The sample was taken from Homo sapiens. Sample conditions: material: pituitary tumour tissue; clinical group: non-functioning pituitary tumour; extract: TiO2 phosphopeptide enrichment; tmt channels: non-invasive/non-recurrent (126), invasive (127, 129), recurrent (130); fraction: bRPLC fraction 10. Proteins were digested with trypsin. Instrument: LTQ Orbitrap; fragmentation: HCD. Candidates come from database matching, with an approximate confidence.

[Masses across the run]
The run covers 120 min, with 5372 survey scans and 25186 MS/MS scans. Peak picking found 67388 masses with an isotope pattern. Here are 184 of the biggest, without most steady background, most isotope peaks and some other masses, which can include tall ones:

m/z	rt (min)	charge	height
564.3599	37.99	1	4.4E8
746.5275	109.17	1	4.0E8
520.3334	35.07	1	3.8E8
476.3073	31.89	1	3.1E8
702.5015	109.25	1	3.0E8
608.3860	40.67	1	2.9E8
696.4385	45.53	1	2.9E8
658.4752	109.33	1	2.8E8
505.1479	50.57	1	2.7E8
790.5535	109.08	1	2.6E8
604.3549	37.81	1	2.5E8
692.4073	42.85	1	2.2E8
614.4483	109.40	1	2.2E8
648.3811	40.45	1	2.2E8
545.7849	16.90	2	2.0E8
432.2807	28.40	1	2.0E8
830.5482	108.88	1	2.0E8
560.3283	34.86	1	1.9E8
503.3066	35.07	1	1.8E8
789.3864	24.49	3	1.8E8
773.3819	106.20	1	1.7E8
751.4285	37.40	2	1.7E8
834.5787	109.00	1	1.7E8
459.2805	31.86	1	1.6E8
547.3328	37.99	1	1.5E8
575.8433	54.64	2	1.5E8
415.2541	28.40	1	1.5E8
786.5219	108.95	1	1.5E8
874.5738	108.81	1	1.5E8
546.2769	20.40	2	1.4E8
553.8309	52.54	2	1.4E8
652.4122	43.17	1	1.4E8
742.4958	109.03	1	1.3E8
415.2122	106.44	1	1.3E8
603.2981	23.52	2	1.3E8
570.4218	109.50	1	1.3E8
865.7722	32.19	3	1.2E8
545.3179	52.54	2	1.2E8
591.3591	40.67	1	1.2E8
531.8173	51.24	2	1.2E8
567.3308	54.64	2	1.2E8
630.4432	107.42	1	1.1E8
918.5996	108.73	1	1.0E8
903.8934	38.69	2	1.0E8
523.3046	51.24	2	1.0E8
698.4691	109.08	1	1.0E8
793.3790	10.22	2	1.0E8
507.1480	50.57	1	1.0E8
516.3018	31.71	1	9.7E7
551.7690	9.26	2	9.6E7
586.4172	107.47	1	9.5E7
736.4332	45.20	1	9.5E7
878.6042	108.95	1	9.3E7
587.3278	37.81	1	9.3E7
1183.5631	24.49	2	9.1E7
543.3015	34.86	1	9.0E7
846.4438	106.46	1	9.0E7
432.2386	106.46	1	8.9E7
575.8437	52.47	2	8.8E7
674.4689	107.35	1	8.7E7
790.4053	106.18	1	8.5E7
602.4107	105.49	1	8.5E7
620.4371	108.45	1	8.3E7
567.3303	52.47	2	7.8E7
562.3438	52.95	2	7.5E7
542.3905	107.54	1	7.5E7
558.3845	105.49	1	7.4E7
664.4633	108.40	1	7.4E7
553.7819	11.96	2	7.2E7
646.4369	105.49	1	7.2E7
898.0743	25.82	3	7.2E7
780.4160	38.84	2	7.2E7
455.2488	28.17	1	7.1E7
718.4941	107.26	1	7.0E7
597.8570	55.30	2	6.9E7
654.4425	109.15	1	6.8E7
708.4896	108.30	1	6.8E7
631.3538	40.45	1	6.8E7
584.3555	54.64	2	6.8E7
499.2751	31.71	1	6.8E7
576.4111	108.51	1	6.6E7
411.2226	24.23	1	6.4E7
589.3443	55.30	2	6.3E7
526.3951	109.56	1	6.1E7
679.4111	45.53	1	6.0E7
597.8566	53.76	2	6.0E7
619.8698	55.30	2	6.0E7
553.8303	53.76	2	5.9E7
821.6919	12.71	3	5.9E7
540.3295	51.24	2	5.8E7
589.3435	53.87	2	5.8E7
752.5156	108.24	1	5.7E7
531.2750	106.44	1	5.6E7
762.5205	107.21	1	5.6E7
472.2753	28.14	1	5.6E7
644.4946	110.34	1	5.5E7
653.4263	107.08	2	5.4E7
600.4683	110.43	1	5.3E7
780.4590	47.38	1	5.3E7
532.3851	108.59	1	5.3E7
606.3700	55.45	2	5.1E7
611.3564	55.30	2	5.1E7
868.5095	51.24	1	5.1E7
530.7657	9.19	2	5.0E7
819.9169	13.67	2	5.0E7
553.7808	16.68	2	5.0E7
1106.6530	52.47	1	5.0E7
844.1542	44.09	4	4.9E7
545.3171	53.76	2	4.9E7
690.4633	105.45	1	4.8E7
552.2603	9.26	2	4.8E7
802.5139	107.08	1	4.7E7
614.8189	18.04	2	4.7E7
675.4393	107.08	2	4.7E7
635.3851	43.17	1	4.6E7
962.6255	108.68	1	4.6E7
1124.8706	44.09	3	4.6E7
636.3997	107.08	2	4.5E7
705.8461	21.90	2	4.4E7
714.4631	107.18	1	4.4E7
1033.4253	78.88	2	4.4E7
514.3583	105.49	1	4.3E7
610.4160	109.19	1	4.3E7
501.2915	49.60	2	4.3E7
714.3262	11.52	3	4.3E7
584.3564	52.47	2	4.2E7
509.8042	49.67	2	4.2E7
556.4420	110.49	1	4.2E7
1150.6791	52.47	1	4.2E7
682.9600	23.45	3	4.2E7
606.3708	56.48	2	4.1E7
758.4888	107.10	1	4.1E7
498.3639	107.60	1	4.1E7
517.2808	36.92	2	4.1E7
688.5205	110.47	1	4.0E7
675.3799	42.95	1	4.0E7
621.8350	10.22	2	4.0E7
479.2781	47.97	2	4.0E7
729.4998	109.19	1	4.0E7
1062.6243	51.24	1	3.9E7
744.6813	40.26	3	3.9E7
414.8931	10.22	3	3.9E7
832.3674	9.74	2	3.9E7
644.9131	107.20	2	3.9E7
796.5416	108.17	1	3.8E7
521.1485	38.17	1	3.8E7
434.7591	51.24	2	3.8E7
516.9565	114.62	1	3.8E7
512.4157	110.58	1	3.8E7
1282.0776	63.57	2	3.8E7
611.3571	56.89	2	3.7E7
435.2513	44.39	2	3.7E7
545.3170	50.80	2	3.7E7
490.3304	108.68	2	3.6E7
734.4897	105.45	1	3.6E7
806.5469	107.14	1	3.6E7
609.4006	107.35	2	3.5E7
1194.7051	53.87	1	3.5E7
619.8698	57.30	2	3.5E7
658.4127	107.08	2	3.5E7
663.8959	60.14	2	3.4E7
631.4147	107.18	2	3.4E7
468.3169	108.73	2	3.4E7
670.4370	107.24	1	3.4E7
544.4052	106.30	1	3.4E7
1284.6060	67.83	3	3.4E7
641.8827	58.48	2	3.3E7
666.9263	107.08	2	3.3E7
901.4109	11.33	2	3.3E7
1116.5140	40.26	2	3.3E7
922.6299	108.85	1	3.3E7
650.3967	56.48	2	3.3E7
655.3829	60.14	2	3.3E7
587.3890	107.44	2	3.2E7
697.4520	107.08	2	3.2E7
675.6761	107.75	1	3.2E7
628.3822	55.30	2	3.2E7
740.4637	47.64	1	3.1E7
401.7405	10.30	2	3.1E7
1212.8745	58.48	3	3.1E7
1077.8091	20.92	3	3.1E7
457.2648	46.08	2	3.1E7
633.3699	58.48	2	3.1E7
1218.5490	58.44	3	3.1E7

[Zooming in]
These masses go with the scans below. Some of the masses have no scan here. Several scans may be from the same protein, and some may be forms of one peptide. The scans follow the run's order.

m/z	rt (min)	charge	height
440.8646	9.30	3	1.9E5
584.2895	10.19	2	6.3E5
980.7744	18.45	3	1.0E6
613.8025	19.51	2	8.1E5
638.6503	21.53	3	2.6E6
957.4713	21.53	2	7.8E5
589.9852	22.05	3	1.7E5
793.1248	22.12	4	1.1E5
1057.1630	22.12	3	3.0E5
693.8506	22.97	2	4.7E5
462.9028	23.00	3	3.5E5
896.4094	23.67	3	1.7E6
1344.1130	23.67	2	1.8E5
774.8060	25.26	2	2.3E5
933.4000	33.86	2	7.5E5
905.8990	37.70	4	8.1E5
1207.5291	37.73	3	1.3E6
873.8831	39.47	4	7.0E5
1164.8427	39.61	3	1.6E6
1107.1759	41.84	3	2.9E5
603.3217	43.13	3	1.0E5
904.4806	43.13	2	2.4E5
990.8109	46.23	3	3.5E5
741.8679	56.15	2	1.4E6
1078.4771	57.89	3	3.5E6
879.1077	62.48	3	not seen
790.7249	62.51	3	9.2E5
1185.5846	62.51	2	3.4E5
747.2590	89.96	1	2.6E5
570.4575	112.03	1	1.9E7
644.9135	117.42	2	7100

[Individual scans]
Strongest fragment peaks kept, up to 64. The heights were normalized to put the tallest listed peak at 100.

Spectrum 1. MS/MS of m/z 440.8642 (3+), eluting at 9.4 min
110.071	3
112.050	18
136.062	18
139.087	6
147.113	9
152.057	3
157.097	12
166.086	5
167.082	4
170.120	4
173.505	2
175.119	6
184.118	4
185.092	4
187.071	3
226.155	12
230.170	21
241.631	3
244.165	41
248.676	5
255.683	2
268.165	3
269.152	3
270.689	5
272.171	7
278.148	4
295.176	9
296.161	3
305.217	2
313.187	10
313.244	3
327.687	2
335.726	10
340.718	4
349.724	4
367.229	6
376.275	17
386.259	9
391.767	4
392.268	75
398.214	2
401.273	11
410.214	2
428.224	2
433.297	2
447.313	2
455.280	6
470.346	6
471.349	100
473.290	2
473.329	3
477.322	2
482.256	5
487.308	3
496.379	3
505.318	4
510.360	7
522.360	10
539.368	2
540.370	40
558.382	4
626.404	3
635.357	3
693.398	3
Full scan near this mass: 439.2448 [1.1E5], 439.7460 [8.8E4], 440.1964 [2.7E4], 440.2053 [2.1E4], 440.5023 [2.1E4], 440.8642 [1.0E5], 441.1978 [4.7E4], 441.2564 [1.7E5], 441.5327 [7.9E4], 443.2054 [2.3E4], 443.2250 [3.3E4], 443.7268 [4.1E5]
Sequence: (tmt)-HDTPDS(ph)SPR - 35%; alternatively (tmt)-HDTPDSS(ph)PR - 30%; alternatively (tmt)-HDT(ph)PDSSPR - 20%
Same sequence; the site is what is uncertain.
Source protein: BUD13 homolog (BUD13, Q9BRD0)
Marked peaks, taking the likeliest candidate: 175.12 [y1], 272.17 [y2], 367.23 [b1], 184.12 [b1^2], 482.26 [b2], 241.63 [b2^2], 428.22 [y4-H3PO4], 110.07 [immonium H], 230.17 [tag ion]

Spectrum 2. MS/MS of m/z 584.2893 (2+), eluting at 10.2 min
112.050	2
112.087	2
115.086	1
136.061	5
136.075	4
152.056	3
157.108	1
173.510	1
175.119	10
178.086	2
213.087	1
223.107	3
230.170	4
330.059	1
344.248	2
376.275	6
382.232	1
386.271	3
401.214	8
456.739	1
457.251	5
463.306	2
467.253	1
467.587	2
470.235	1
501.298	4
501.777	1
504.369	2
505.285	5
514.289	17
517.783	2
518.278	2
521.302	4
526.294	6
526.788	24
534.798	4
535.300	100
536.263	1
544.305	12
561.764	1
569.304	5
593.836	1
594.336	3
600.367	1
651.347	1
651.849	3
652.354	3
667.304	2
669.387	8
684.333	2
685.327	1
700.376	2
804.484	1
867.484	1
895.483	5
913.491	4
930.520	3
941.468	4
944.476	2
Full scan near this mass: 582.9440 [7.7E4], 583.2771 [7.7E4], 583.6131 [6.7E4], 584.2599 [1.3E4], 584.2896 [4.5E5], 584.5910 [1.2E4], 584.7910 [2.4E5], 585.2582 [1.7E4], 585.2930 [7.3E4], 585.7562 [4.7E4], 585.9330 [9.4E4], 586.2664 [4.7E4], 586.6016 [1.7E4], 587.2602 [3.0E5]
Sequence: (tmt)-RDVS(ph)PER - 95%
Source protein: Membrane-associated guanylate kinase, WW and PDZ domain-containing protein 1 (MAGI1, Q96QZ7)
Marked peaks: 175.12 [y1], 401.21 [y3], 386.27 [b1], 501.30 [b2], 600.37 [b3], 157.11 [y1-H2O], 470.24 [y4-H3PO4], 569.30 [y5-H3PO4], 684.33 [y6-H3PO4], 669.39 [b4-H3PO4], 895.48 [b6-H3PO4], 535.30 [precursor-H3PO4^2], 112.09 [immonium R-NH3], 230.17 [tag ion]

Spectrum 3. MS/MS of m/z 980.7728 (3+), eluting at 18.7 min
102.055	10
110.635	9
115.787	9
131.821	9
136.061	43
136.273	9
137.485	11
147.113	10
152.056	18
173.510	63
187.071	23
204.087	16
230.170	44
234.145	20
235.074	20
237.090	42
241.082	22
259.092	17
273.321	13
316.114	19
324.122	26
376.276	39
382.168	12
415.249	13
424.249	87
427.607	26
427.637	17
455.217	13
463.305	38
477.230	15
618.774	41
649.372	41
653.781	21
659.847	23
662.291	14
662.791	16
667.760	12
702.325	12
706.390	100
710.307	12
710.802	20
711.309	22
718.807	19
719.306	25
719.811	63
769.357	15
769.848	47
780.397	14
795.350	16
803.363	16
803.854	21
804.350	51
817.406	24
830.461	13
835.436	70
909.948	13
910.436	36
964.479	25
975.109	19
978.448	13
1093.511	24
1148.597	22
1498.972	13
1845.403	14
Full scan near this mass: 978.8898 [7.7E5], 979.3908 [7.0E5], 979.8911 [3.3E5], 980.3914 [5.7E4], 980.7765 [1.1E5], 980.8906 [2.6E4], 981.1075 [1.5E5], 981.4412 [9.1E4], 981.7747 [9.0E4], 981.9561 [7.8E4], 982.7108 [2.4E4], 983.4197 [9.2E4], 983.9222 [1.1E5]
Sequence: K(tmt)AEQGSEEEGEGEEEEEEGGESK(tmt) - 75%; alternatively (tmt)-KAEQGSEEEGEGEEEEEEGGESK(tmt) - 15%
Same sequence; the site is what is uncertain.
Source protein: ATP-binding cassette sub-family F member 1 (ABCF1, Q8NE71)
Marked peaks, taking the likeliest candidate: 376.28 [y1], 463.31 [y2], 649.37 [y4], 706.39 [y5], 835.44 [y6], 964.48 [y7], 1093.51 [y8], 830.46 [b6], 702.33 [b11^2], 795.35 [b13^2], 975.11 [precursor-NH3^3], 316.11 [internal-EEG], 102.06 [immonium E], 230.17 [tag ion]

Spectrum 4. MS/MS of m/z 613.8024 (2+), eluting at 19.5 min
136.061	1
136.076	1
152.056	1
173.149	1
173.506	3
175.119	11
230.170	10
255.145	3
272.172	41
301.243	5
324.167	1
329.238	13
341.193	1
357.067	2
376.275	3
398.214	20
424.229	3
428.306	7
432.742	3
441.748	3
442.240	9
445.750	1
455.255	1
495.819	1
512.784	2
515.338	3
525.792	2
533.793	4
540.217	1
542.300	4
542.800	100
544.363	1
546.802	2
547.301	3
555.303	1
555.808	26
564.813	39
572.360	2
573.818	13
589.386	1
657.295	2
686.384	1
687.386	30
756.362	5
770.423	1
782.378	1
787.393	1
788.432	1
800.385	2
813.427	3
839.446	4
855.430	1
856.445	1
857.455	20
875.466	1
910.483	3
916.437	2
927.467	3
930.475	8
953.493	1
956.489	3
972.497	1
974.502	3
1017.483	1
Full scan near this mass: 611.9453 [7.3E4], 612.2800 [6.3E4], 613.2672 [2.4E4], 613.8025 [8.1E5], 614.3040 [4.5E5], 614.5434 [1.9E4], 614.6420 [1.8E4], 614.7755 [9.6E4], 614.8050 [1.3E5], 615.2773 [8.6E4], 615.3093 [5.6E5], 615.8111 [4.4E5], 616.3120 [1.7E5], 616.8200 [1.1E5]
Sequence: (tmt)-VVSGDTS(ph)PR - 99%
Source protein: Microtubule-associated protein tau (MAPT, P10636)
Marked peaks: 175.12 [y1], 272.17 [y2], 540.22 [y4], 329.24 [b1], 428.31 [b2], 515.34 [b3], 572.36 [b4], 687.39 [b5], 788.43 [b6], 255.15 [y2-NH3], 341.19 [y3-H3PO4], 442.24 [y4-H3PO4], 800.39 [y8-H3PO4], 770.42 [b6-H2O], 857.46 [b7-H3PO4], 301.24 [a1], 544.36 [a4], 564.81 [precursor-H3PO4^2], 230.17 [tag ion]

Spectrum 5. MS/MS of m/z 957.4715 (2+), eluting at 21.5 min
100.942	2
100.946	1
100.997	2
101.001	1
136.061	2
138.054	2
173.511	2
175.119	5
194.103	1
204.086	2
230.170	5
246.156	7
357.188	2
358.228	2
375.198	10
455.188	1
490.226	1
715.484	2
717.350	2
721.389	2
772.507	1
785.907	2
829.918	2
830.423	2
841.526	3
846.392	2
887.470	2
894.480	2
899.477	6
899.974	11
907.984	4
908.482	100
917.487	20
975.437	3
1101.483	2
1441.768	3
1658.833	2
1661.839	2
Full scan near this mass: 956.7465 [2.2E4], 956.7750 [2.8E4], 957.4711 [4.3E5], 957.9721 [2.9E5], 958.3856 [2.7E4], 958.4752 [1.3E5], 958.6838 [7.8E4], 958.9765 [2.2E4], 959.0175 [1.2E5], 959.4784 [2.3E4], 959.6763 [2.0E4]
Sequence: (tmt)-QK(tmt)GS(ph)EENLDEAR - 99%
Source protein: Alpha-adducin (ADD1, P35611)
Marked peaks: 175.12 [y1], 246.16 [y2], 375.20 [y3], 490.23 [y4], 717.35 [y6], 846.39 [y7], 975.44 [y8], 358.23 [b1], 715.48 [b2], 772.51 [b3], 357.19 [y3-H2O], 1101.48 [y10-H3PO4], 841.53 [b4-H3PO4], 1441.77 [b9-H3PO4], 721.39 [b9-H3PO4^2], 785.91 [b10-H3PO4^2], 908.48 [precursor-H3PO4^2], 230.17 [tag ion]

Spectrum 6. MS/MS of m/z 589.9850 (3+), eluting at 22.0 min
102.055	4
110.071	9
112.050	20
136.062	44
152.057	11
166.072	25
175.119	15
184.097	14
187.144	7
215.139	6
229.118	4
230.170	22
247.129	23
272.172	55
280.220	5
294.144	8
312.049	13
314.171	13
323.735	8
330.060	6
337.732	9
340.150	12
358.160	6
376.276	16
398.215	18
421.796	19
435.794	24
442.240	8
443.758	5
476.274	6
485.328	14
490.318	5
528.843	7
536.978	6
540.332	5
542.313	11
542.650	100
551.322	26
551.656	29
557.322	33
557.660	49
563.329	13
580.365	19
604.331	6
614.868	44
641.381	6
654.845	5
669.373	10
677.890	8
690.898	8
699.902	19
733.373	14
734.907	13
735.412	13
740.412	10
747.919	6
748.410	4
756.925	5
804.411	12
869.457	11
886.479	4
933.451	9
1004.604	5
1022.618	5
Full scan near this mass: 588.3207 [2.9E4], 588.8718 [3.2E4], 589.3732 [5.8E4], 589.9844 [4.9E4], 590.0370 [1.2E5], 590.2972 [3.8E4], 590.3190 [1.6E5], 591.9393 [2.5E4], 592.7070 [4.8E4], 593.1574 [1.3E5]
Sequence: (tmt)-K(tmt)SPVVSGDTS(ph)PR - 95%
Source protein: Microtubule-associated protein tau (MAPT, P10636)
Marked peaks: 175.12 [y1], 272.17 [y2], 337.73 [b2^2], 435.79 [b4^2], 485.33 [b5^2], 528.84 [b6^2], 614.87 [b8^2], 442.24 [y4-H3PO4], 699.90 [b10-H3PO4^2], 557.32 [precursor-H3PO4^3], 230.17 [tag ion], 557.66 [precursor-H3PO4^3+i]

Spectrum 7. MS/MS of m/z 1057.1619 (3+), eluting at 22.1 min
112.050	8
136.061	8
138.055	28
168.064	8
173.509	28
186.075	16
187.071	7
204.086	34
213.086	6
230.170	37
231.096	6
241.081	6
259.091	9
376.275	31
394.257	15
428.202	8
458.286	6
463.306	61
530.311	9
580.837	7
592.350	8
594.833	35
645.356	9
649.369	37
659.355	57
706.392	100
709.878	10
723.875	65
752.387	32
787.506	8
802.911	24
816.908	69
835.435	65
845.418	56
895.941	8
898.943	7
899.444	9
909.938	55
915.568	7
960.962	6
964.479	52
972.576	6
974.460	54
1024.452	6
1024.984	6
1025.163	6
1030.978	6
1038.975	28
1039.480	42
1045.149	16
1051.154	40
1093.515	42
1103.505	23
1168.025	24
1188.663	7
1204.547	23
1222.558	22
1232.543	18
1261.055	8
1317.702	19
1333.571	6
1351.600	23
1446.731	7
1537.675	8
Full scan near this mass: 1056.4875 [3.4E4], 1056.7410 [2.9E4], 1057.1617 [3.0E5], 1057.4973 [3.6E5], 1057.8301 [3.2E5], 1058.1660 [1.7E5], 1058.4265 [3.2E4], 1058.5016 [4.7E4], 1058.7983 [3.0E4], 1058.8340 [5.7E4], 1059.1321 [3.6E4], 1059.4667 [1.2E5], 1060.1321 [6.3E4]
Sequence: (tmt)-K(tmt)AEQGSEEEGEGEEEEEEGGESK(tmt) - 99%
Source protein: ATP-binding cassette sub-family F member 1 (ABCF1, Q8NE71)
Marked peaks: 376.28 [y1], 463.31 [y2], 592.35 [y3], 649.37 [y4], 706.39 [y5], 835.44 [y6], 964.48 [y7], 1093.52 [y8], 1222.56 [y9], 1351.60 [y10], 1537.68 [y12], 787.51 [b3], 394.26 [b3^2], 915.57 [b4], 458.29 [b4^2], 972.58 [b5], 530.31 [b6^2], 1188.66 [b7], 594.83 [b7^2], 1317.70 [b8], 659.36 [b8^2], 1446.73 [b9], 723.88 [b9^2], 752.39 [b10^2], 816.91 [b11^2], 845.42 [b12^2], 909.94 [b13^2], 974.46 [b14^2], 1038.98 [b15^2], 1103.51 [b16^2], 1168.03 [b17^2], 1232.54 [b18^2], 1261.06 [b19^2], 1204.55 [y9-H2O], 1051.15 [precursor-H2O^3], 187.07 [internal-EG], 231.10 [internal-EE-CO], 241.08 [internal-EE-H2O], 259.09 [internal-EE], 230.17 [tag ion], 1039.48 [b15^2+i]

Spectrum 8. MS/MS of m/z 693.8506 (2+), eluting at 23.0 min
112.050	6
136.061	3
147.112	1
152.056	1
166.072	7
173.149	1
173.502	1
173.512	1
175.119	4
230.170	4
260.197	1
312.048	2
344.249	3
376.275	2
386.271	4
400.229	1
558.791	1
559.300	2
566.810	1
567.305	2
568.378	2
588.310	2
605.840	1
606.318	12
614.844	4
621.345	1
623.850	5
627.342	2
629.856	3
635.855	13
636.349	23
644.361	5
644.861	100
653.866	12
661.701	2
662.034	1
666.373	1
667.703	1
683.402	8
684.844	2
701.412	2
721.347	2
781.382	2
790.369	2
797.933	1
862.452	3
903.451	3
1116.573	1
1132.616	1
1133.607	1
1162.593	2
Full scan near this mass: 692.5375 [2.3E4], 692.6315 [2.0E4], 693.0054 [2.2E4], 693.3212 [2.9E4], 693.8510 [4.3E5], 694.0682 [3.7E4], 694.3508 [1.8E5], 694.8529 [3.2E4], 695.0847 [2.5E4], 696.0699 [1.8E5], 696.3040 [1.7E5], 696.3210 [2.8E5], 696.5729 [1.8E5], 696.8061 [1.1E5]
Sequence: (tmt)-RLS(ph)DGSLSSR - 99%
Source protein: Vasopressin V1b receptor (AVPR1B, P47901)
Marked peaks: 175.12 [y1], 606.32 [y6], 721.35 [y7], 386.27 [b1], 781.38 [b4], 588.31 [y6-H2O], 790.37 [y8-H3PO4], 903.45 [y9-H3PO4], 568.38 [b3-H3PO4], 683.40 [b4-H3PO4], 644.86 [precursor-H3PO4^2], 684.84 [precursor-H2O^2], 230.17 [tag ion]

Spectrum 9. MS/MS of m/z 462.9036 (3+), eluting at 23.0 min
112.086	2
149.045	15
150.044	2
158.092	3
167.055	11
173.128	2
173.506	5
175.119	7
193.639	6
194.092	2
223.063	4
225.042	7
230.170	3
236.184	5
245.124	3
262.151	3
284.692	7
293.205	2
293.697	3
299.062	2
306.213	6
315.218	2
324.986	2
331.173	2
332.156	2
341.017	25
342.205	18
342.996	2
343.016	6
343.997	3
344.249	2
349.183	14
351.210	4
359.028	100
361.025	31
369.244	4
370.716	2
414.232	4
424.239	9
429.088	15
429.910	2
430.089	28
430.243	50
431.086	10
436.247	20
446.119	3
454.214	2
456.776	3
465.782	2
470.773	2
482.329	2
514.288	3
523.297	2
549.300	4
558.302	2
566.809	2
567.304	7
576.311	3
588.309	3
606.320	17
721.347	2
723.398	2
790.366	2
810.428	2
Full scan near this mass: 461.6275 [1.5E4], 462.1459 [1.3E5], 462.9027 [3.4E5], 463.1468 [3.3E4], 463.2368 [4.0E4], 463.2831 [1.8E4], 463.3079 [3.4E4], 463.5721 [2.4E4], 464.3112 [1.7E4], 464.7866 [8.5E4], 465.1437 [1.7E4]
The same neutral mass as scan 8, in a different charge state and at about the same time. Recurring here: that scan's y1, y6 and y7.
Sequence: (tmt)-RLS(ph)DGSLSSR - 99%
Source protein: Vasopressin V1b receptor (AVPR1B, P47901)
Marked peaks: 175.12 [y1], 262.15 [y2], 349.18 [y3], 549.30 [y5], 606.32 [y6], 721.35 [y7], 193.64 [b1^2], 158.09 [y1-NH3], 245.12 [y2-NH3], 331.17 [y3-H2O], 332.16 [y3-NH3], 588.31 [y6-H2O], 790.37 [y8-H3PO4], 482.33 [b2-NH3], 284.69 [b3-H3PO4^2], 342.21 [b4-H3PO4^2], 370.72 [b5-H3PO4^2], 414.23 [b6-H3PO4^2], 454.21 [b6-H2O^2], 470.77 [b7-H3PO4^2], 514.29 [b8-H3PO4^2], 430.24 [precursor-H3PO4^3], 112.09 [immonium R-NH3], 230.17 [tag ion]

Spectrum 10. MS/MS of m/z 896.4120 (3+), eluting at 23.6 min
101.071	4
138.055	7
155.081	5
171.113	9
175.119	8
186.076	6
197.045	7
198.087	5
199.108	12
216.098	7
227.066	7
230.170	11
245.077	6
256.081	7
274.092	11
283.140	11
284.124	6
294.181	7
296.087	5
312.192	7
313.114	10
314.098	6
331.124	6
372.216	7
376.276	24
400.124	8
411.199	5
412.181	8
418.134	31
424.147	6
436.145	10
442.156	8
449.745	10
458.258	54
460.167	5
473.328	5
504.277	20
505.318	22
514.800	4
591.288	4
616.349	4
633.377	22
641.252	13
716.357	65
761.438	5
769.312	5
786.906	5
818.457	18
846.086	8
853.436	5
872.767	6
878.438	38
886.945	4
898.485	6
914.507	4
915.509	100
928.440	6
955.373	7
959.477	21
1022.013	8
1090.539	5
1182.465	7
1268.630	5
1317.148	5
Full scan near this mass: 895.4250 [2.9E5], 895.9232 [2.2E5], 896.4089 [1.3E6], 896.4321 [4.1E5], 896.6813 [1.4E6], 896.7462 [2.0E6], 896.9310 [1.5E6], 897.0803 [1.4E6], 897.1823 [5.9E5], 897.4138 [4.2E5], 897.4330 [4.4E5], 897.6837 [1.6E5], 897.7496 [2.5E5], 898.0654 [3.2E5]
Sequence: EDSQPGEQNDQGETGSLPGQQEK(tmt) - 90%
Source protein: Zinc finger and BTB domain-containing protein 40 (ZBTB40, Q9NUA8)
Marked peaks: 376.28 [y1], 505.32 [y2], 633.38 [y3], 761.44 [y4], 818.46 [y5], 915.51 [y6], 458.26 [y6^2], 514.80 [y7^2], 245.08 [b2], 460.17 [b4], 616.35 [y3-NH3], 372.22 [y4-H2O^2], 898.49 [y6-NH3], 449.75 [y6-NH3^2], 227.07 [b2-H2O], 314.10 [b3-H2O], 442.16 [b4-H2O], 283.14 [internal-QPG], 284.12 [internal-PGE], 313.11 [internal-DSQ-H2O], 331.12 [internal-DSQ], 411.20 [internal-PGQQ], 412.18 [internal-QPGE], 641.25 [internal-PGEQND], 101.07 [immonium Q], 230.17 [tag ion]

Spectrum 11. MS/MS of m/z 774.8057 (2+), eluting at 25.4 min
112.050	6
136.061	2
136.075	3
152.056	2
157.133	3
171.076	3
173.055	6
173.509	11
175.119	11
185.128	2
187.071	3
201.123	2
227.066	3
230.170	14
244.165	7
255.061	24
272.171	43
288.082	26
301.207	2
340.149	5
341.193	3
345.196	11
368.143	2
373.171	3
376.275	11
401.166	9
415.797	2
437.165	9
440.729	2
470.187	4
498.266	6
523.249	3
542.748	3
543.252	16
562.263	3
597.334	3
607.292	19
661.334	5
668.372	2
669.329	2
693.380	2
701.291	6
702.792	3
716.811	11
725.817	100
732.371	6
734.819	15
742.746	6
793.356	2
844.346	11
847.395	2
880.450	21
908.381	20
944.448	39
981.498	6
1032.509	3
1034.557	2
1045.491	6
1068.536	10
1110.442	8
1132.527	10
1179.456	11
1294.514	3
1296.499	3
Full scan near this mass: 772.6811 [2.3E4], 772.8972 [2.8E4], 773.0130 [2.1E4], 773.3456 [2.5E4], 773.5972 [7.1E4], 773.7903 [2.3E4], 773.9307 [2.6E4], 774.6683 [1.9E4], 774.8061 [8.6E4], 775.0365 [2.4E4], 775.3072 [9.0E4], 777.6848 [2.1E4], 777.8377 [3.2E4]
Sequence: (tmt)-DFDGEDSDS(ph)PR - 99%
Source protein: Serine/threonine-protein kinase MRCK alpha (CDC42BPA, Q5VT25)
Marked peaks: 175.12 [y1], 272.17 [y2], 345.20 [b1], 607.29 [b3], 793.36 [b5], 908.38 [b6], 1110.44 [b8], 341.19 [y3-H3PO4], 543.25 [y5-H3PO4], 844.35 [y8-H3PO4], 1179.46 [b9-H3PO4], 725.82 [precursor-H3PO4^2], 173.06 [internal-DG], 187.07 [internal-GE], 230.17 [tag ion]

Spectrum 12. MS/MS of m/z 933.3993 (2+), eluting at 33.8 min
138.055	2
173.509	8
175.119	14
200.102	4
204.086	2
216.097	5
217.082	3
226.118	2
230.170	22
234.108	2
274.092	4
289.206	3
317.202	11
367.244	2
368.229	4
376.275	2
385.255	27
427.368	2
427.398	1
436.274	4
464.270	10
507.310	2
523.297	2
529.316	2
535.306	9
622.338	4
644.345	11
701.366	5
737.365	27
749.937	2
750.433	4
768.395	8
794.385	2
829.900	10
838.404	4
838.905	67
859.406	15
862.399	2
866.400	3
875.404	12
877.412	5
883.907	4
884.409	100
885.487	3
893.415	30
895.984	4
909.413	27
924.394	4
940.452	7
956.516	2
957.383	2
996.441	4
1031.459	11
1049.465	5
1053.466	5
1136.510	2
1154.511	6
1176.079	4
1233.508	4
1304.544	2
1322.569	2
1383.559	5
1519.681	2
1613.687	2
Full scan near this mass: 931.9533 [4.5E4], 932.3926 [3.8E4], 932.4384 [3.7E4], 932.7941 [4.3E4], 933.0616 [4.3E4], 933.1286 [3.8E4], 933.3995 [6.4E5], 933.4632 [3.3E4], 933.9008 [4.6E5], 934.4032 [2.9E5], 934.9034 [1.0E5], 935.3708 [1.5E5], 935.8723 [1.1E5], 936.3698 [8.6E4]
Sequence: (tmt)-SFASDGDSGTC(cam)S(ph)PLR - 99%
Source protein: Alpha-adducin (ADD1, P35611)
Marked peaks: 175.12 [y1], 385.26 [y3], 957.38 [y8], 317.20 [b1], 464.27 [b2], 535.31 [b3], 622.34 [b4], 737.37 [b5], 794.39 [b6], 909.41 [b7], 996.44 [b8], 1053.47 [b9], 1154.51 [b10], 367.24 [y3-H2O], 368.23 [y3-NH3], 859.41 [y8-H3PO4], 1031.46 [y10-H3PO4], 1233.51 [y12-H3PO4], 1304.54 [y13-H3PO4], 1136.51 [b10-H2O], 1383.56 [b12-H3PO4], 289.21 [a1], 436.27 [a2], 507.31 [a3], 884.41 [precursor-H3PO4^2], 924.39 [precursor-H2O^2], 230.17 [tag ion]

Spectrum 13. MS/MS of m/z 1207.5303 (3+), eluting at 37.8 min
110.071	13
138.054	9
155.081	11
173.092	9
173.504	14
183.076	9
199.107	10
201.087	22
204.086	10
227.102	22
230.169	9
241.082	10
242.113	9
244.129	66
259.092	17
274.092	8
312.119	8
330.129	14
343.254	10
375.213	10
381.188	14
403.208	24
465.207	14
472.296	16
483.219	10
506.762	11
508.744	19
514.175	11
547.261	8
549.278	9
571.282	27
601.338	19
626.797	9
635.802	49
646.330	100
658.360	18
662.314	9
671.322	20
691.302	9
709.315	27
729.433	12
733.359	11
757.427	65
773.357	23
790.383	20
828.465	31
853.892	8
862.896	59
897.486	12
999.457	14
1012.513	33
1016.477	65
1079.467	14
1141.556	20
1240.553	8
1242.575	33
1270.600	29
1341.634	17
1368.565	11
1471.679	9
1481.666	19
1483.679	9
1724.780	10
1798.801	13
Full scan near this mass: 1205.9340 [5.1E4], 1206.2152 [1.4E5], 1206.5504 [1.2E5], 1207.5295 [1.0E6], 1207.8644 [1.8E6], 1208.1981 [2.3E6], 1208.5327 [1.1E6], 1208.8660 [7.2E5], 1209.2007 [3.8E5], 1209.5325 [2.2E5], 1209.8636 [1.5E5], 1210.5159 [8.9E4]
Sequence: (tmt)-LEEGVAS(ph)DEEAEEAQPGSGPSPEPEGSPPAHPQ - 99%
Source protein: Myosin-14 (MYH14, Q7Z406)
Marked peaks: 244.13 [y2], 381.19 [y3], 549.28 [y5], 646.33 [y6], 733.36 [y7], 790.38 [y8], 1016.48 [y10], 508.74 [y10^2], 1242.58 [y12], 1483.68 [y15], 1724.78 [y18], 862.90 [y18^2], 343.25 [b1], 472.30 [b2], 601.34 [b3], 658.36 [b4], 757.43 [b5], 828.47 [b6], 1368.57 [b10], 227.10 [y2-NH3], 773.36 [y8-NH3], 999.46 [y10-NH3], 853.89 [y18-H2O^2], 897.49 [b7-H3PO4], 1012.51 [b8-H3PO4], 1141.56 [b9-H3PO4], 1270.60 [b10-H3PO4], 1341.63 [b11-H3PO4], 1798.80 [b15-H3PO4], 729.43 [a5], 155.08 [internal-PG], 173.09 [internal-EA-CO], 183.08 [internal-EA-H2O], 201.09 [internal-EA], 241.08 [internal-EE-H2O], 242.11 [internal-PGS], 259.09 [internal-EE], 312.12 [internal-EEA-H2O], 330.13 [internal-EEA], 403.21 [internal-PPAH], 483.22 [internal-PGSGPS], 110.07 [immonium H], 230.17 [tag ion]

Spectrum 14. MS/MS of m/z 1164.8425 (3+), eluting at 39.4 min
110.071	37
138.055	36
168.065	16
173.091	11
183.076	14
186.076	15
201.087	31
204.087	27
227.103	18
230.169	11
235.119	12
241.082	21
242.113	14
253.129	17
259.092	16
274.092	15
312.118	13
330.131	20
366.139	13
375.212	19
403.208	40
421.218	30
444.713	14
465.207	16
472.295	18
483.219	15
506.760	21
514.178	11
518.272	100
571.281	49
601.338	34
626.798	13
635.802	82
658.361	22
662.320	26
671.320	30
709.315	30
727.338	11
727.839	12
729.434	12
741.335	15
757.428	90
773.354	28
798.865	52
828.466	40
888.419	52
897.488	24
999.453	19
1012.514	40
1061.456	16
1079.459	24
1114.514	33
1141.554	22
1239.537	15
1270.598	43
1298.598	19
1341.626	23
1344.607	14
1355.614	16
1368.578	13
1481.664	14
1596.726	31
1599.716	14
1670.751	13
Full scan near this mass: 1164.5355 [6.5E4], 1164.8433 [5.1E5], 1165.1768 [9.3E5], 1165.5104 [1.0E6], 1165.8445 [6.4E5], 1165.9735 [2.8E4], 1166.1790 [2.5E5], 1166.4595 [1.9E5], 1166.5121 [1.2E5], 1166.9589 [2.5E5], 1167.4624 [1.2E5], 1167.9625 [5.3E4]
Against scan 13, the neutral mass is about 128.06 Da lighter. Recurring here: scan 13's b2, b3, b4, b5, b6 and b10. Shifted by that mass: that scan's y3 to 253.13 (y2 here), y5 to 421.22 (y4 here), y6 to 518.27 (y5 here), y8 to 662.32 (y7 here), y10 to 888.42 (y9 here).
Sequence: (tmt)-LEEGVAS(ph)DEEAEEAQPGSGPSPEPEGSPPAHP - 99%
Source protein: Myosin-14 (MYH14, Q7Z406)
Marked peaks: 253.13 [y2], 421.22 [y4], 518.27 [y5], 662.32 [y7], 888.42 [y9], 444.71 [y9^2], 1114.51 [y11], 1298.60 [y13], 1355.61 [y14], 1596.73 [y17], 798.87 [y17^2], 472.30 [b2], 601.34 [b3], 658.36 [b4], 757.43 [b5], 828.47 [b6], 1239.54 [b9], 1368.58 [b10], 235.12 [y2-H2O], 403.21 [y4-H2O], 773.35 [y8-H2O], 999.45 [y10-H2O], 1481.66 [y16-H2O], 741.34 [y16-H2O^2], 897.49 [b7-H3PO4], 1012.51 [b8-H3PO4], 1141.55 [b9-H3PO4], 1270.60 [b10-H3PO4], 1341.63 [b11-H3PO4], 1599.72 [b13-H3PO4], 1670.75 [b14-H3PO4], 729.43 [a5], 173.09 [internal-EA-CO], 183.08 [internal-EA-H2O], 201.09 [internal-EA], 227.10 [internal-PE], 241.08 [internal-EE-H2O], 242.11 [internal-PGS], 259.09 [internal-EE], 312.12 [internal-EEA-H2O], 330.13 [internal-EEA], 483.22 [internal-PGSGPS], 110.07 [immonium H], 230.17 [tag ion]

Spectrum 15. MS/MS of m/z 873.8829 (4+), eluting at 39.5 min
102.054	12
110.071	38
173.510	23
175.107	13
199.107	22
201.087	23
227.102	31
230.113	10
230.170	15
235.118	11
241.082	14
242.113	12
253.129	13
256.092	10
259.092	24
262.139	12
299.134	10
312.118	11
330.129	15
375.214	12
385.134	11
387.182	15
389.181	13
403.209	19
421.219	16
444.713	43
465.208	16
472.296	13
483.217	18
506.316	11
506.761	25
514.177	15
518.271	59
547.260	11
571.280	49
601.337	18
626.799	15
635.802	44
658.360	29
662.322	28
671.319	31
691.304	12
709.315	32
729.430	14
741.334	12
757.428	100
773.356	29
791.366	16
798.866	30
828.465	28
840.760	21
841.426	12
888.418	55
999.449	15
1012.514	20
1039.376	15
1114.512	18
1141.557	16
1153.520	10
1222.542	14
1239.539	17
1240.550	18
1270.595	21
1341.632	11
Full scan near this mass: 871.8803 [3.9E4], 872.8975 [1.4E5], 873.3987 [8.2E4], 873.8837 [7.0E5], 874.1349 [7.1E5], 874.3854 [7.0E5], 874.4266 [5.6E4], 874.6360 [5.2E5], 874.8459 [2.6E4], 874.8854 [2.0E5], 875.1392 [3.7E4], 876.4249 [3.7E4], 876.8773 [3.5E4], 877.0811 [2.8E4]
The same neutral mass as scan 14, at another charge and at about the same time. The peaks in common include that scan's y2, y4, y5, y7, y9, y9^2, y11 and y17^2.
Sequence: (tmt)-LEEGVAS(ph)DEEAEEAQPGSGPSPEPEGSPPAHP - 99%
Source protein: Myosin-14 (MYH14, Q7Z406)
Marked peaks: 253.13 [y2], 421.22 [y4], 518.27 [y5], 662.32 [y7], 791.37 [y8], 888.42 [y9], 444.71 [y9^2], 1114.51 [y11], 798.87 [y17^2], 472.30 [b2], 601.34 [b3], 658.36 [b4], 757.43 [b5], 828.47 [b6], 1239.54 [b9], 235.12 [y2-H2O], 403.21 [y4-H2O], 773.36 [y8-H2O], 387.18 [y8-H2O^2], 999.45 [y10-H2O], 741.33 [y16-H2O^2], 1012.51 [b8-H3PO4], 1141.56 [b9-H3PO4], 1270.60 [b10-H3PO4], 1341.63 [b11-H3PO4], 729.43 [a5], 199.11 [internal-PE-CO], 201.09 [internal-EA], 227.10 [internal-PE], 241.08 [internal-EE-H2O], 242.11 [internal-PGS], 259.09 [internal-EE], 299.13 [internal-PGSG], 312.12 [internal-EEA-H2O], 330.13 [internal-EEA], 483.22 [internal-PGSGPS], 102.05 [immonium E], 110.07 [immonium H], 230.17 [tag ion], 1240.55 [b9+i]

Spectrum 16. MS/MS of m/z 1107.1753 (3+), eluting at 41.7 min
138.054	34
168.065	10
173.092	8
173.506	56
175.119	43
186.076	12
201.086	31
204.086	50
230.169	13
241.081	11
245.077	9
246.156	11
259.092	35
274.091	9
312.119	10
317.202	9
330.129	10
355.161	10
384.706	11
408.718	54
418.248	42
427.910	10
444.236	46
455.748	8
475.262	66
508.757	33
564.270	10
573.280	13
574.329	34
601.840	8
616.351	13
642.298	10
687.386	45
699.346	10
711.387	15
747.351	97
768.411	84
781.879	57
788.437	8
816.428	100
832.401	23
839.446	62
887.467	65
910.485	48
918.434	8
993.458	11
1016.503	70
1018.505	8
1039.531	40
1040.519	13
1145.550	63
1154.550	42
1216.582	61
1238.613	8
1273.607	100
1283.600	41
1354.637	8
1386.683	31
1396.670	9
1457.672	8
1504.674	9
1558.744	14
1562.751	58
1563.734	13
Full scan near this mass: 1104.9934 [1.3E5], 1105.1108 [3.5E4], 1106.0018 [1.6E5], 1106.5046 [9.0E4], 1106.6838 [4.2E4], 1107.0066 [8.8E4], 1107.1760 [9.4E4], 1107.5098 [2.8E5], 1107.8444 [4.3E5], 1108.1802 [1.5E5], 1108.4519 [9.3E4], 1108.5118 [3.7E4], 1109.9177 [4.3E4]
Sequence: (tmt)-STPTAEAEEAGIGDTPS(ph)LEDEAAGHVTQAR - 95%
Source protein: a variant or close relative of Microtubule-associated protein tau (MAPT, P10636)
Marked peaks: 175.12 [y1], 246.16 [y2], 475.26 [y4], 574.33 [y5], 711.39 [y6], 768.41 [y7], 384.71 [y7^2], 839.45 [y8], 910.49 [y9], 455.75 [y9^2], 1039.53 [y10], 1154.55 [y11], 1283.60 [y12], 642.30 [y12^2], 1396.67 [y13], 317.20 [b1], 418.25 [b2], 616.35 [b4], 687.39 [b5], 816.43 [b6], 887.47 [b7], 1016.50 [b8], 1145.55 [b9], 1216.58 [b10], 1273.61 [b11], 1386.68 [b12], 1558.74 [b14], 1562.75 [y15-H3PO4], 781.88 [y15-H3PO4^2], 832.40 [y16-H3PO4^2], 918.43 [y18-H3PO4^2], 788.44 [a6], 173.09 [internal-TA], 201.09 [internal-AE], 241.08 [internal-EE-H2O], 245.08 [internal-ED], 259.09 [internal-EE], 312.12 [internal-EAE-H2O], 330.13 [internal-EAE], 230.17 [tag ion]

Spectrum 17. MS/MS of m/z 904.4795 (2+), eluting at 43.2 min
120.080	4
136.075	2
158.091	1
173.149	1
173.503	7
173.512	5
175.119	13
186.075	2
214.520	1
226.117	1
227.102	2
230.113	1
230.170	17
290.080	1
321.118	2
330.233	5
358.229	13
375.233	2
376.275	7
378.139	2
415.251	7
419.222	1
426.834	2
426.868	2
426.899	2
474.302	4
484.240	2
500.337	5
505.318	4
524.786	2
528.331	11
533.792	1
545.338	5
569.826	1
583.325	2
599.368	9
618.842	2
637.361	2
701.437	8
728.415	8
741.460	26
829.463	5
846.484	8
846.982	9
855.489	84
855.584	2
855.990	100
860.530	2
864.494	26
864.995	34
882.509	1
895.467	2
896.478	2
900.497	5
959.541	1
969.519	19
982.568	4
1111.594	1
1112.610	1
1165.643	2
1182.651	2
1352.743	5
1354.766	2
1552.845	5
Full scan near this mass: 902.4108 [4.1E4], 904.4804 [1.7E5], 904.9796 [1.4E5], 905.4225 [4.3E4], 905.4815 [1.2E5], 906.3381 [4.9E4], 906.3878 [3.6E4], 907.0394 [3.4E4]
Sequence: (tmt)-QGLAETAS(ph)PVAVSLR - 99%
Source protein: Pericentriolar material 1 protein (PCM1, Q15154)
Marked peaks: 175.12 [y1], 375.23 [y3], 474.30 [y4], 545.34 [y5], 741.46 [y7], 358.23 [b1], 415.25 [b2], 528.33 [b3], 599.37 [b4], 728.42 [b5], 829.46 [b6], 900.50 [b7], 158.09 [y1-NH3], 982.57 [y10-H3PO4], 1111.59 [y11-H3PO4], 1182.65 [y12-H3PO4], 1352.74 [y14-H3PO4], 969.52 [b8-H3PO4], 1165.64 [b10-H3PO4], 330.23 [a1], 500.34 [a3], 855.49 [precursor-H3PO4^2], 895.47 [precursor-H2O^2], 230.17 [tag ion], 855.99 [precursor-H3PO4^2+i]

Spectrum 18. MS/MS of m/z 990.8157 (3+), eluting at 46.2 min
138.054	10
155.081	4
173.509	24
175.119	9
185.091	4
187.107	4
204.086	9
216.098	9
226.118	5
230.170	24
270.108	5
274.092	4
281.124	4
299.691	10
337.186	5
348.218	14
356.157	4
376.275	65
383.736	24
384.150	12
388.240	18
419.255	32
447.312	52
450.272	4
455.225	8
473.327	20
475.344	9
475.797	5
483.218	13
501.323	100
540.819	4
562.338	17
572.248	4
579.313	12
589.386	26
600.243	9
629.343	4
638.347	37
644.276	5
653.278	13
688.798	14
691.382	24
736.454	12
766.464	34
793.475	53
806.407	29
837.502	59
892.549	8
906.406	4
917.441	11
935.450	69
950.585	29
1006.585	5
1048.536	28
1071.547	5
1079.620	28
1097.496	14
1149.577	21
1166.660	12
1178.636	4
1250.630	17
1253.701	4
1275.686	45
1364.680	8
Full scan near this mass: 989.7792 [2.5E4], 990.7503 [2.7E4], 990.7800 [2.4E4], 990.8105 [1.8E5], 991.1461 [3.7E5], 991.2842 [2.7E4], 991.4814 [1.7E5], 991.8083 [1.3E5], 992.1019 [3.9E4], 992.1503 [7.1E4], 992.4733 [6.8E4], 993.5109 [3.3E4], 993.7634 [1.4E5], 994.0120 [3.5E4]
Sequence: (tmt)-GTLPPAALESSDS(ph)ANTTIEDEDAK(tmt) - 75%; alternatively (tmt)-GTLPPAALESS(ph)DSANTTIEDEDAK(tmt) - 20%
Same sequence; the site is what is uncertain.
Source protein: Isoform 2 of Calcium/calmodulin-dependent protein kinase type II subunit beta (CAMK2B, Q13554-3)
Marked peaks, taking the likeliest candidate: 376.28 [y1], 447.31 [y2], 562.34 [y3], 691.38 [y4], 806.41 [y5], 935.45 [y6], 1048.54 [y7], 1149.58 [y8], 1250.63 [y9], 1364.68 [y10], 388.24 [b2], 501.32 [b3], 766.46 [b6], 837.50 [b7], 950.59 [b8], 1079.62 [b9], 1166.66 [b10], 1253.70 [b11], 337.19 [y4-H2O^2], 917.44 [y6-H2O], 473.33 [a3], 216.10 [internal-NT], 450.27 [internal-PPAAL], 579.31 [internal-PPAALE], 230.17 [tag ion]

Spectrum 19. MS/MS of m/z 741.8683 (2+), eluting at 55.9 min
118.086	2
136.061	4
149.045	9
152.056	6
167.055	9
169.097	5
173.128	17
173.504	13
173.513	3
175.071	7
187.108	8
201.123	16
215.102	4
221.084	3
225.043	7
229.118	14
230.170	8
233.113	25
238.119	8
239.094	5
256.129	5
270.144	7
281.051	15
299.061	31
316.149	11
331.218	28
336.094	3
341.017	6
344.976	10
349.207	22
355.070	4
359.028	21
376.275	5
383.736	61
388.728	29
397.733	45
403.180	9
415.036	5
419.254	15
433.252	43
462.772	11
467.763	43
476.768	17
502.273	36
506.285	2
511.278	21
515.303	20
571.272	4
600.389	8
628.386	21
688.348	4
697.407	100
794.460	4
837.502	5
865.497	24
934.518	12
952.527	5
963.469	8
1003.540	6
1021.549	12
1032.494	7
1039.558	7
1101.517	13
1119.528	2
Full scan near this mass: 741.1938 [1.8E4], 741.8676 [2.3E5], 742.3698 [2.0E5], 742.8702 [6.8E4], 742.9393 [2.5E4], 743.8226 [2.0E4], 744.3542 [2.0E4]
Sequence: (tmt)-TPSLS(ph)PASSLDV - 99%
Source protein: Echinoderm microtubule-associated protein-like 3 (EML3, Q32P44)
Marked peaks: 118.09 [y1], 233.11 [y2], 688.35 [y7], 331.22 [b1], 515.30 [b3], 628.39 [b4], 963.47 [b7], 215.10 [y2-H2O], 697.41 [b5-H3PO4], 794.46 [b6-H3PO4], 865.50 [b7-H3PO4], 952.53 [b8-H3PO4], 1032.49 [b8-H2O], 1039.56 [b9-H3PO4], 1119.53 [b9-H2O], 600.39 [a4], 238.12 [internal-PAS-H2O], 256.13 [internal-PAS], 316.15 [internal-SLD], 336.09 [internal-S(ph)PA], 403.18 [internal-SSLD], 571.27 [internal-PASSLD], 230.17 [tag ion]

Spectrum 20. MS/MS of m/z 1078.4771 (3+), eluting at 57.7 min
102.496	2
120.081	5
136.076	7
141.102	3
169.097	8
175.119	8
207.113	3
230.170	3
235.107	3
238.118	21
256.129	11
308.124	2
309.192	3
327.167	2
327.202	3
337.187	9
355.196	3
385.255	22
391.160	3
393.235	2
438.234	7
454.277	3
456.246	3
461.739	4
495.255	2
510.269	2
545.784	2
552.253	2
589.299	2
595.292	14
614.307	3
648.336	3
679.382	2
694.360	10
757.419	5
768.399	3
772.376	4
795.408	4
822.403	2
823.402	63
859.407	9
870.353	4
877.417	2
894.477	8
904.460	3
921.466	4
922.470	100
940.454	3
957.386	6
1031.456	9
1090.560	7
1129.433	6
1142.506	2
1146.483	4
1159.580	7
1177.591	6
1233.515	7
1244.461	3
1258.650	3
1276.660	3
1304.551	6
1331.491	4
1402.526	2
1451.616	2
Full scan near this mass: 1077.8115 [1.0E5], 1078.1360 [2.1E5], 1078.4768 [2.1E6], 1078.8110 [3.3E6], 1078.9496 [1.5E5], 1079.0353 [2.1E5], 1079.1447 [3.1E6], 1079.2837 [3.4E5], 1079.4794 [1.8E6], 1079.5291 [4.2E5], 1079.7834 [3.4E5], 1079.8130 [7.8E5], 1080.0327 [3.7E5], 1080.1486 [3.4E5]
Relative to scan 12, the neutral mass is about 1367.63 Da heavier. The peaks in common include scan 12's y1, y3 and y8.
Sequence: (tmt)-YSDVEVPASVTGYSFASDGDSGTC(cam)S(ph)PLR - 99%
Source protein: Alpha-adducin (ADD1, P35611)
Marked peaks: 175.12 [y1], 385.26 [y3], 552.25 [y4], 870.35 [y7], 957.39 [y8], 1129.43 [y10], 1244.46 [y11], 1331.49 [y12], 1402.53 [y13], 393.24 [b1], 595.29 [b3], 694.36 [b4], 823.40 [b5], 922.47 [b6], 1090.56 [b8], 1177.59 [b9], 1276.66 [b10], 454.28 [y4-H3PO4], 614.31 [y5-H3PO4], 772.38 [y7-H3PO4], 859.41 [y8-H3PO4], 1031.46 [y10-H3PO4], 1146.48 [y11-H3PO4], 1233.52 [y12-H3PO4], 1304.55 [y13-H3PO4], 1451.62 [y14-H3PO4], 904.46 [b6-H2O], 1159.58 [b9-H2O], 1258.65 [b10-H2O], 795.41 [a5], 894.48 [a6], 141.10 [internal-PA-CO], 169.10 [internal-PA], 207.11 [internal-SF-CO], 235.11 [internal-SF], 238.12 [internal-PAS-H2O], 256.13 [internal-PAS], 308.12 [internal-GYS], 355.20 [internal-VPAS], 456.25 [internal-PASVT], 120.08 [immonium F], 136.08 [immonium Y], 230.17 [tag ion]

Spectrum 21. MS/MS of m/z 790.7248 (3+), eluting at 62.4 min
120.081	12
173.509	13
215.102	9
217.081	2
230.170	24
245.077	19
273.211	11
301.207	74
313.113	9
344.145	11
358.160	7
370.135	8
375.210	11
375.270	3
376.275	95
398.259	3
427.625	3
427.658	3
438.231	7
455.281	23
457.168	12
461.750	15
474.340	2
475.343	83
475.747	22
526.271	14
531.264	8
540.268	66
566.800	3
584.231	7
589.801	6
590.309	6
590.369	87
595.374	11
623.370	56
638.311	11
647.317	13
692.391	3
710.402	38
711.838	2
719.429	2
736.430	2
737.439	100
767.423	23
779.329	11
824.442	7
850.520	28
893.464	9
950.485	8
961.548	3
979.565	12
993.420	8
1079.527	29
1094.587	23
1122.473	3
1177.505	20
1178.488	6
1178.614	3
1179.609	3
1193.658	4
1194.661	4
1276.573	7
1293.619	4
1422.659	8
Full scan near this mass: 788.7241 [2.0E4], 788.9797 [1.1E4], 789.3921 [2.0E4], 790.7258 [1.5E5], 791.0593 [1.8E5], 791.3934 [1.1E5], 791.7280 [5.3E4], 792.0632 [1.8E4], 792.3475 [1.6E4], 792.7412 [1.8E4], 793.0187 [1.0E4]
Sequence: (tmt)-APGPASGGS(ph)GEVDELFDVK(tmt) - 99%
Source protein: Coatomer subunit epsilon (COPE, O14579)
Marked peaks: 376.28 [y1], 475.34 [y2], 590.37 [y3], 737.44 [y4], 850.52 [y5], 979.57 [y6], 1094.59 [y7], 1193.66 [y8], 301.21 [b1], 398.26 [b2], 455.28 [b3], 623.37 [b5], 710.40 [b6], 767.42 [b7], 824.44 [b8], 1177.51 [b11], 1276.57 [b12], 719.43 [y4-H2O], 961.55 [y6-H2O], 692.39 [b6-H2O], 893.46 [b9-H3PO4], 950.49 [b10-H3PO4], 1079.53 [b11-H3PO4], 1293.62 [b13-H3PO4], 1422.66 [b14-H3PO4], 273.21 [a1], 595.37 [a5], 215.10 [internal-VD], 217.08 [internal-DE-CO], 245.08 [internal-DE], 344.15 [internal-EVD], 358.16 [internal-DEL], 120.08 [immonium F], 230.17 [tag ion], 1194.66 [y8+i]

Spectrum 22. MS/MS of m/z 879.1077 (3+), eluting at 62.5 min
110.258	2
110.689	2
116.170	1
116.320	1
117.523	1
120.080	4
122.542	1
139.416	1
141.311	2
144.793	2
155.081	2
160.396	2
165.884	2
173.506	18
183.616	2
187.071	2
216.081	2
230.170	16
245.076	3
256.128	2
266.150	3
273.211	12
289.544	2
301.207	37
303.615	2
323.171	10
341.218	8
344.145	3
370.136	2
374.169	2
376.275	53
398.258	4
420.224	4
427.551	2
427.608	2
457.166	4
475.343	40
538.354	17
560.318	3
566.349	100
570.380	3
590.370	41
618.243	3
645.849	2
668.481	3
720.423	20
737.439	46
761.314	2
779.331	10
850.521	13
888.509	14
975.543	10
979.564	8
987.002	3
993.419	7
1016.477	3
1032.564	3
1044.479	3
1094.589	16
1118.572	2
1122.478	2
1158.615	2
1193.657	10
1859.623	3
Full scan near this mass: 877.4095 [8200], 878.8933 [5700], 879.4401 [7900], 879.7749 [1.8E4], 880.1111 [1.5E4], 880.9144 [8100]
Against scan 21, this peptide measures about 265.15 Da heavier. Shared peaks include that scan's y1, y2, y3, y4, y5, y6, y7 and y8. Shifted by that mass: scan 21's b3 to 720.42 (b6 here), b5 to 888.51 (b8 here), b6 to 975.54 (b9 here), b7 to 1032.56 (b10 here).
Sequence: (tmt)-APPAPGPASGGS(ph)GEVDELFDVK(tmt) - 99%
Source protein: Coatomer subunit epsilon (COPE, O14579)
Marked peaks: 376.28 [y1], 475.34 [y2], 590.37 [y3], 737.44 [y4], 850.52 [y5], 979.56 [y6], 1094.59 [y7], 1193.66 [y8], 301.21 [b1], 398.26 [b2], 566.35 [b4], 720.42 [b6], 888.51 [b8], 975.54 [b9], 1032.56 [b10], 1158.62 [b12-H3PO4], 273.21 [a1], 538.35 [a4], 155.08 [internal-PG], 187.07 [internal-GE], 245.08 [internal-DE], 256.13 [internal-PAS], 266.15 [internal-PPA], 323.17 [internal-PAPG], 344.15 [internal-EVD], 420.22 [internal-PPAPG], 120.08 [immonium F], 230.17 [tag ion]

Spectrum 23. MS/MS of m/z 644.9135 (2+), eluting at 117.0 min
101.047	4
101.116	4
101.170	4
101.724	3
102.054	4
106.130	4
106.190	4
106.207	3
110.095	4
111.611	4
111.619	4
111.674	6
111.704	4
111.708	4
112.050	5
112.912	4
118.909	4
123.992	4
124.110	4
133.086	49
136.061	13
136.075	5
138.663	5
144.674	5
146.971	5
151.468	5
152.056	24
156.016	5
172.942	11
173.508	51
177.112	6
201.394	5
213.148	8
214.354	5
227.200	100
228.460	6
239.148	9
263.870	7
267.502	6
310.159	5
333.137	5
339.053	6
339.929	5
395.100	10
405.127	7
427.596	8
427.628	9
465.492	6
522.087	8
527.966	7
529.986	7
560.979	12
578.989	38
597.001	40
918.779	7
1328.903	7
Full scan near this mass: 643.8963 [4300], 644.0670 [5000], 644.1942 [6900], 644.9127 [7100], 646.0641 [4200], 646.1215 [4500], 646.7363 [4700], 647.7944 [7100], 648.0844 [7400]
Sequence: unknown

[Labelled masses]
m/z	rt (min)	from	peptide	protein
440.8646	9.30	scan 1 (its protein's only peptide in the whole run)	(tmt)-HDTPDS(ph)SPR (site uncertain)	BUD13 (rests on one peptide)
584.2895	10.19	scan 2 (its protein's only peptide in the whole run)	(tmt)-RDVS(ph)PER	MAGI1 (rests on one peptide)
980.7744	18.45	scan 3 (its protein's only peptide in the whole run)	K(tmt)AEQGSEEEGEGEEEEEEGGESK(tmt) (site uncertain)	ABCF1 (rests on one peptide)
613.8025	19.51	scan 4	(tmt)-VVSGDTS(ph)PR	MAPT
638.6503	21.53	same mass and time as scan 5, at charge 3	(tmt)-QK(tmt)GS(ph)EENLDEAR	ADD1
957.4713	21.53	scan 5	(tmt)-QK(tmt)GS(ph)EENLDEAR	ADD1
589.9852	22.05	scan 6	(tmt)-K(tmt)SPVVSGDTS(ph)PR	MAPT
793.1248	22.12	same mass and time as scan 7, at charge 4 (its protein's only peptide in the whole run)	(tmt)-K(tmt)AEQGSEEEGEGEEEEEEGGESK(tmt)	ABCF1 (rests on one peptide)
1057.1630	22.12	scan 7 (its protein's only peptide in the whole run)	(tmt)-K(tmt)AEQGSEEEGEGEEEEEEGGESK(tmt)	ABCF1 (rests on one peptide)
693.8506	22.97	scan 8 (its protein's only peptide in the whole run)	(tmt)-RLS(ph)DGSLSSR	AVPR1B (rests on one peptide)
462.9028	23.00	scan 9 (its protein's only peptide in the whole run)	(tmt)-RLS(ph)DGSLSSR	AVPR1B (rests on one peptide)
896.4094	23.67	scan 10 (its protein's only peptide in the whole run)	EDSQPGEQNDQGETGSLPGQQEK(tmt)	ZBTB40 (rests on one peptide)
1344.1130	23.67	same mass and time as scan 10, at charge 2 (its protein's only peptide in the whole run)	EDSQPGEQNDQGETGSLPGQQEK(tmt)	ZBTB40 (rests on one peptide)
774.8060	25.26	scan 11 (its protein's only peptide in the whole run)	(tmt)-DFDGEDSDS(ph)PR	CDC42BPA (rests on one peptide)
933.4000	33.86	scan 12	(tmt)-SFASDGDSGTC(cam)S(ph)PLR	ADD1
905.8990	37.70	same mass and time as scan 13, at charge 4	(tmt)-LEEGVAS(ph)DEEAEEAQPGSGPSPEPEGSPPAHPQ	MYH14
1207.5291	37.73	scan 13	(tmt)-LEEGVAS(ph)DEEAEEAQPGSGPSPEPEGSPPAHPQ	MYH14
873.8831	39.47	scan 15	(tmt)-LEEGVAS(ph)DEEAEEAQPGSGPSPEPEGSPPAHP	MYH14
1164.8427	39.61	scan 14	(tmt)-LEEGVAS(ph)DEEAEEAQPGSGPSPEPEGSPPAHP	MYH14
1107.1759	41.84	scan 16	(tmt)-STPTAEAEEAGIGDTPS(ph)LEDEAAGHVTQAR	a variant or close relative of MAPT
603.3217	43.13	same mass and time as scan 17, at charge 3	(tmt)-QGLAETAS(ph)PVAVSLR	PCM1
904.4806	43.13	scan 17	(tmt)-QGLAETAS(ph)PVAVSLR	PCM1
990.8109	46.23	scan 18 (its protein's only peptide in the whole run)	(tmt)-GTLPPAALESSDS(ph)ANTTIEDEDAK(tmt) (site uncertain)	CAMK2B (rests on one peptide)
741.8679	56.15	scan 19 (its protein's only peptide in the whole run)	(tmt)-TPSLS(ph)PASSLDV	EML3 (rests on one peptide)
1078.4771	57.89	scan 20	(tmt)-YSDVEVPASVTGYSFASDGDSGTC(cam)S(ph)PLR	ADD1
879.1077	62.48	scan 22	(tmt)-APPAPGPASGGS(ph)GEVDELFDVK(tmt)	COPE
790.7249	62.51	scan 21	(tmt)-APGPASGGS(ph)GEVDELFDVK(tmt)	COPE
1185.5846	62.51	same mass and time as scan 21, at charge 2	(tmt)-APGPASGGS(ph)GEVDELFDVK(tmt)	COPE
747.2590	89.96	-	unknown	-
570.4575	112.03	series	probably an ethoxylated polymer, in a series 44.026 Da apart in neutral mass	-
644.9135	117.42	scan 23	unknown	-

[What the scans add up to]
- Scans 4, 6 and 16: 3 peptides of Microtubule-associated protein tau (MAPT, P10636) or of its close relatives.
- Scans 5, 12 and 20: 3 peptides of Alpha-adducin (ADD1, P35611). These scans cover residues 407-434 and 583-594 of its 737 residues.
- Scans 13, 14 and 15: 2 peptides of Myosin-14 (MYH14, Q7Z406). These scans cover residues 1963-1995 of its 1995 residues.
- Scans 21 and 22: 2 peptides of Coatomer subunit epsilon (COPE, O14579). These scans cover residues 2-23 of its 308 residues.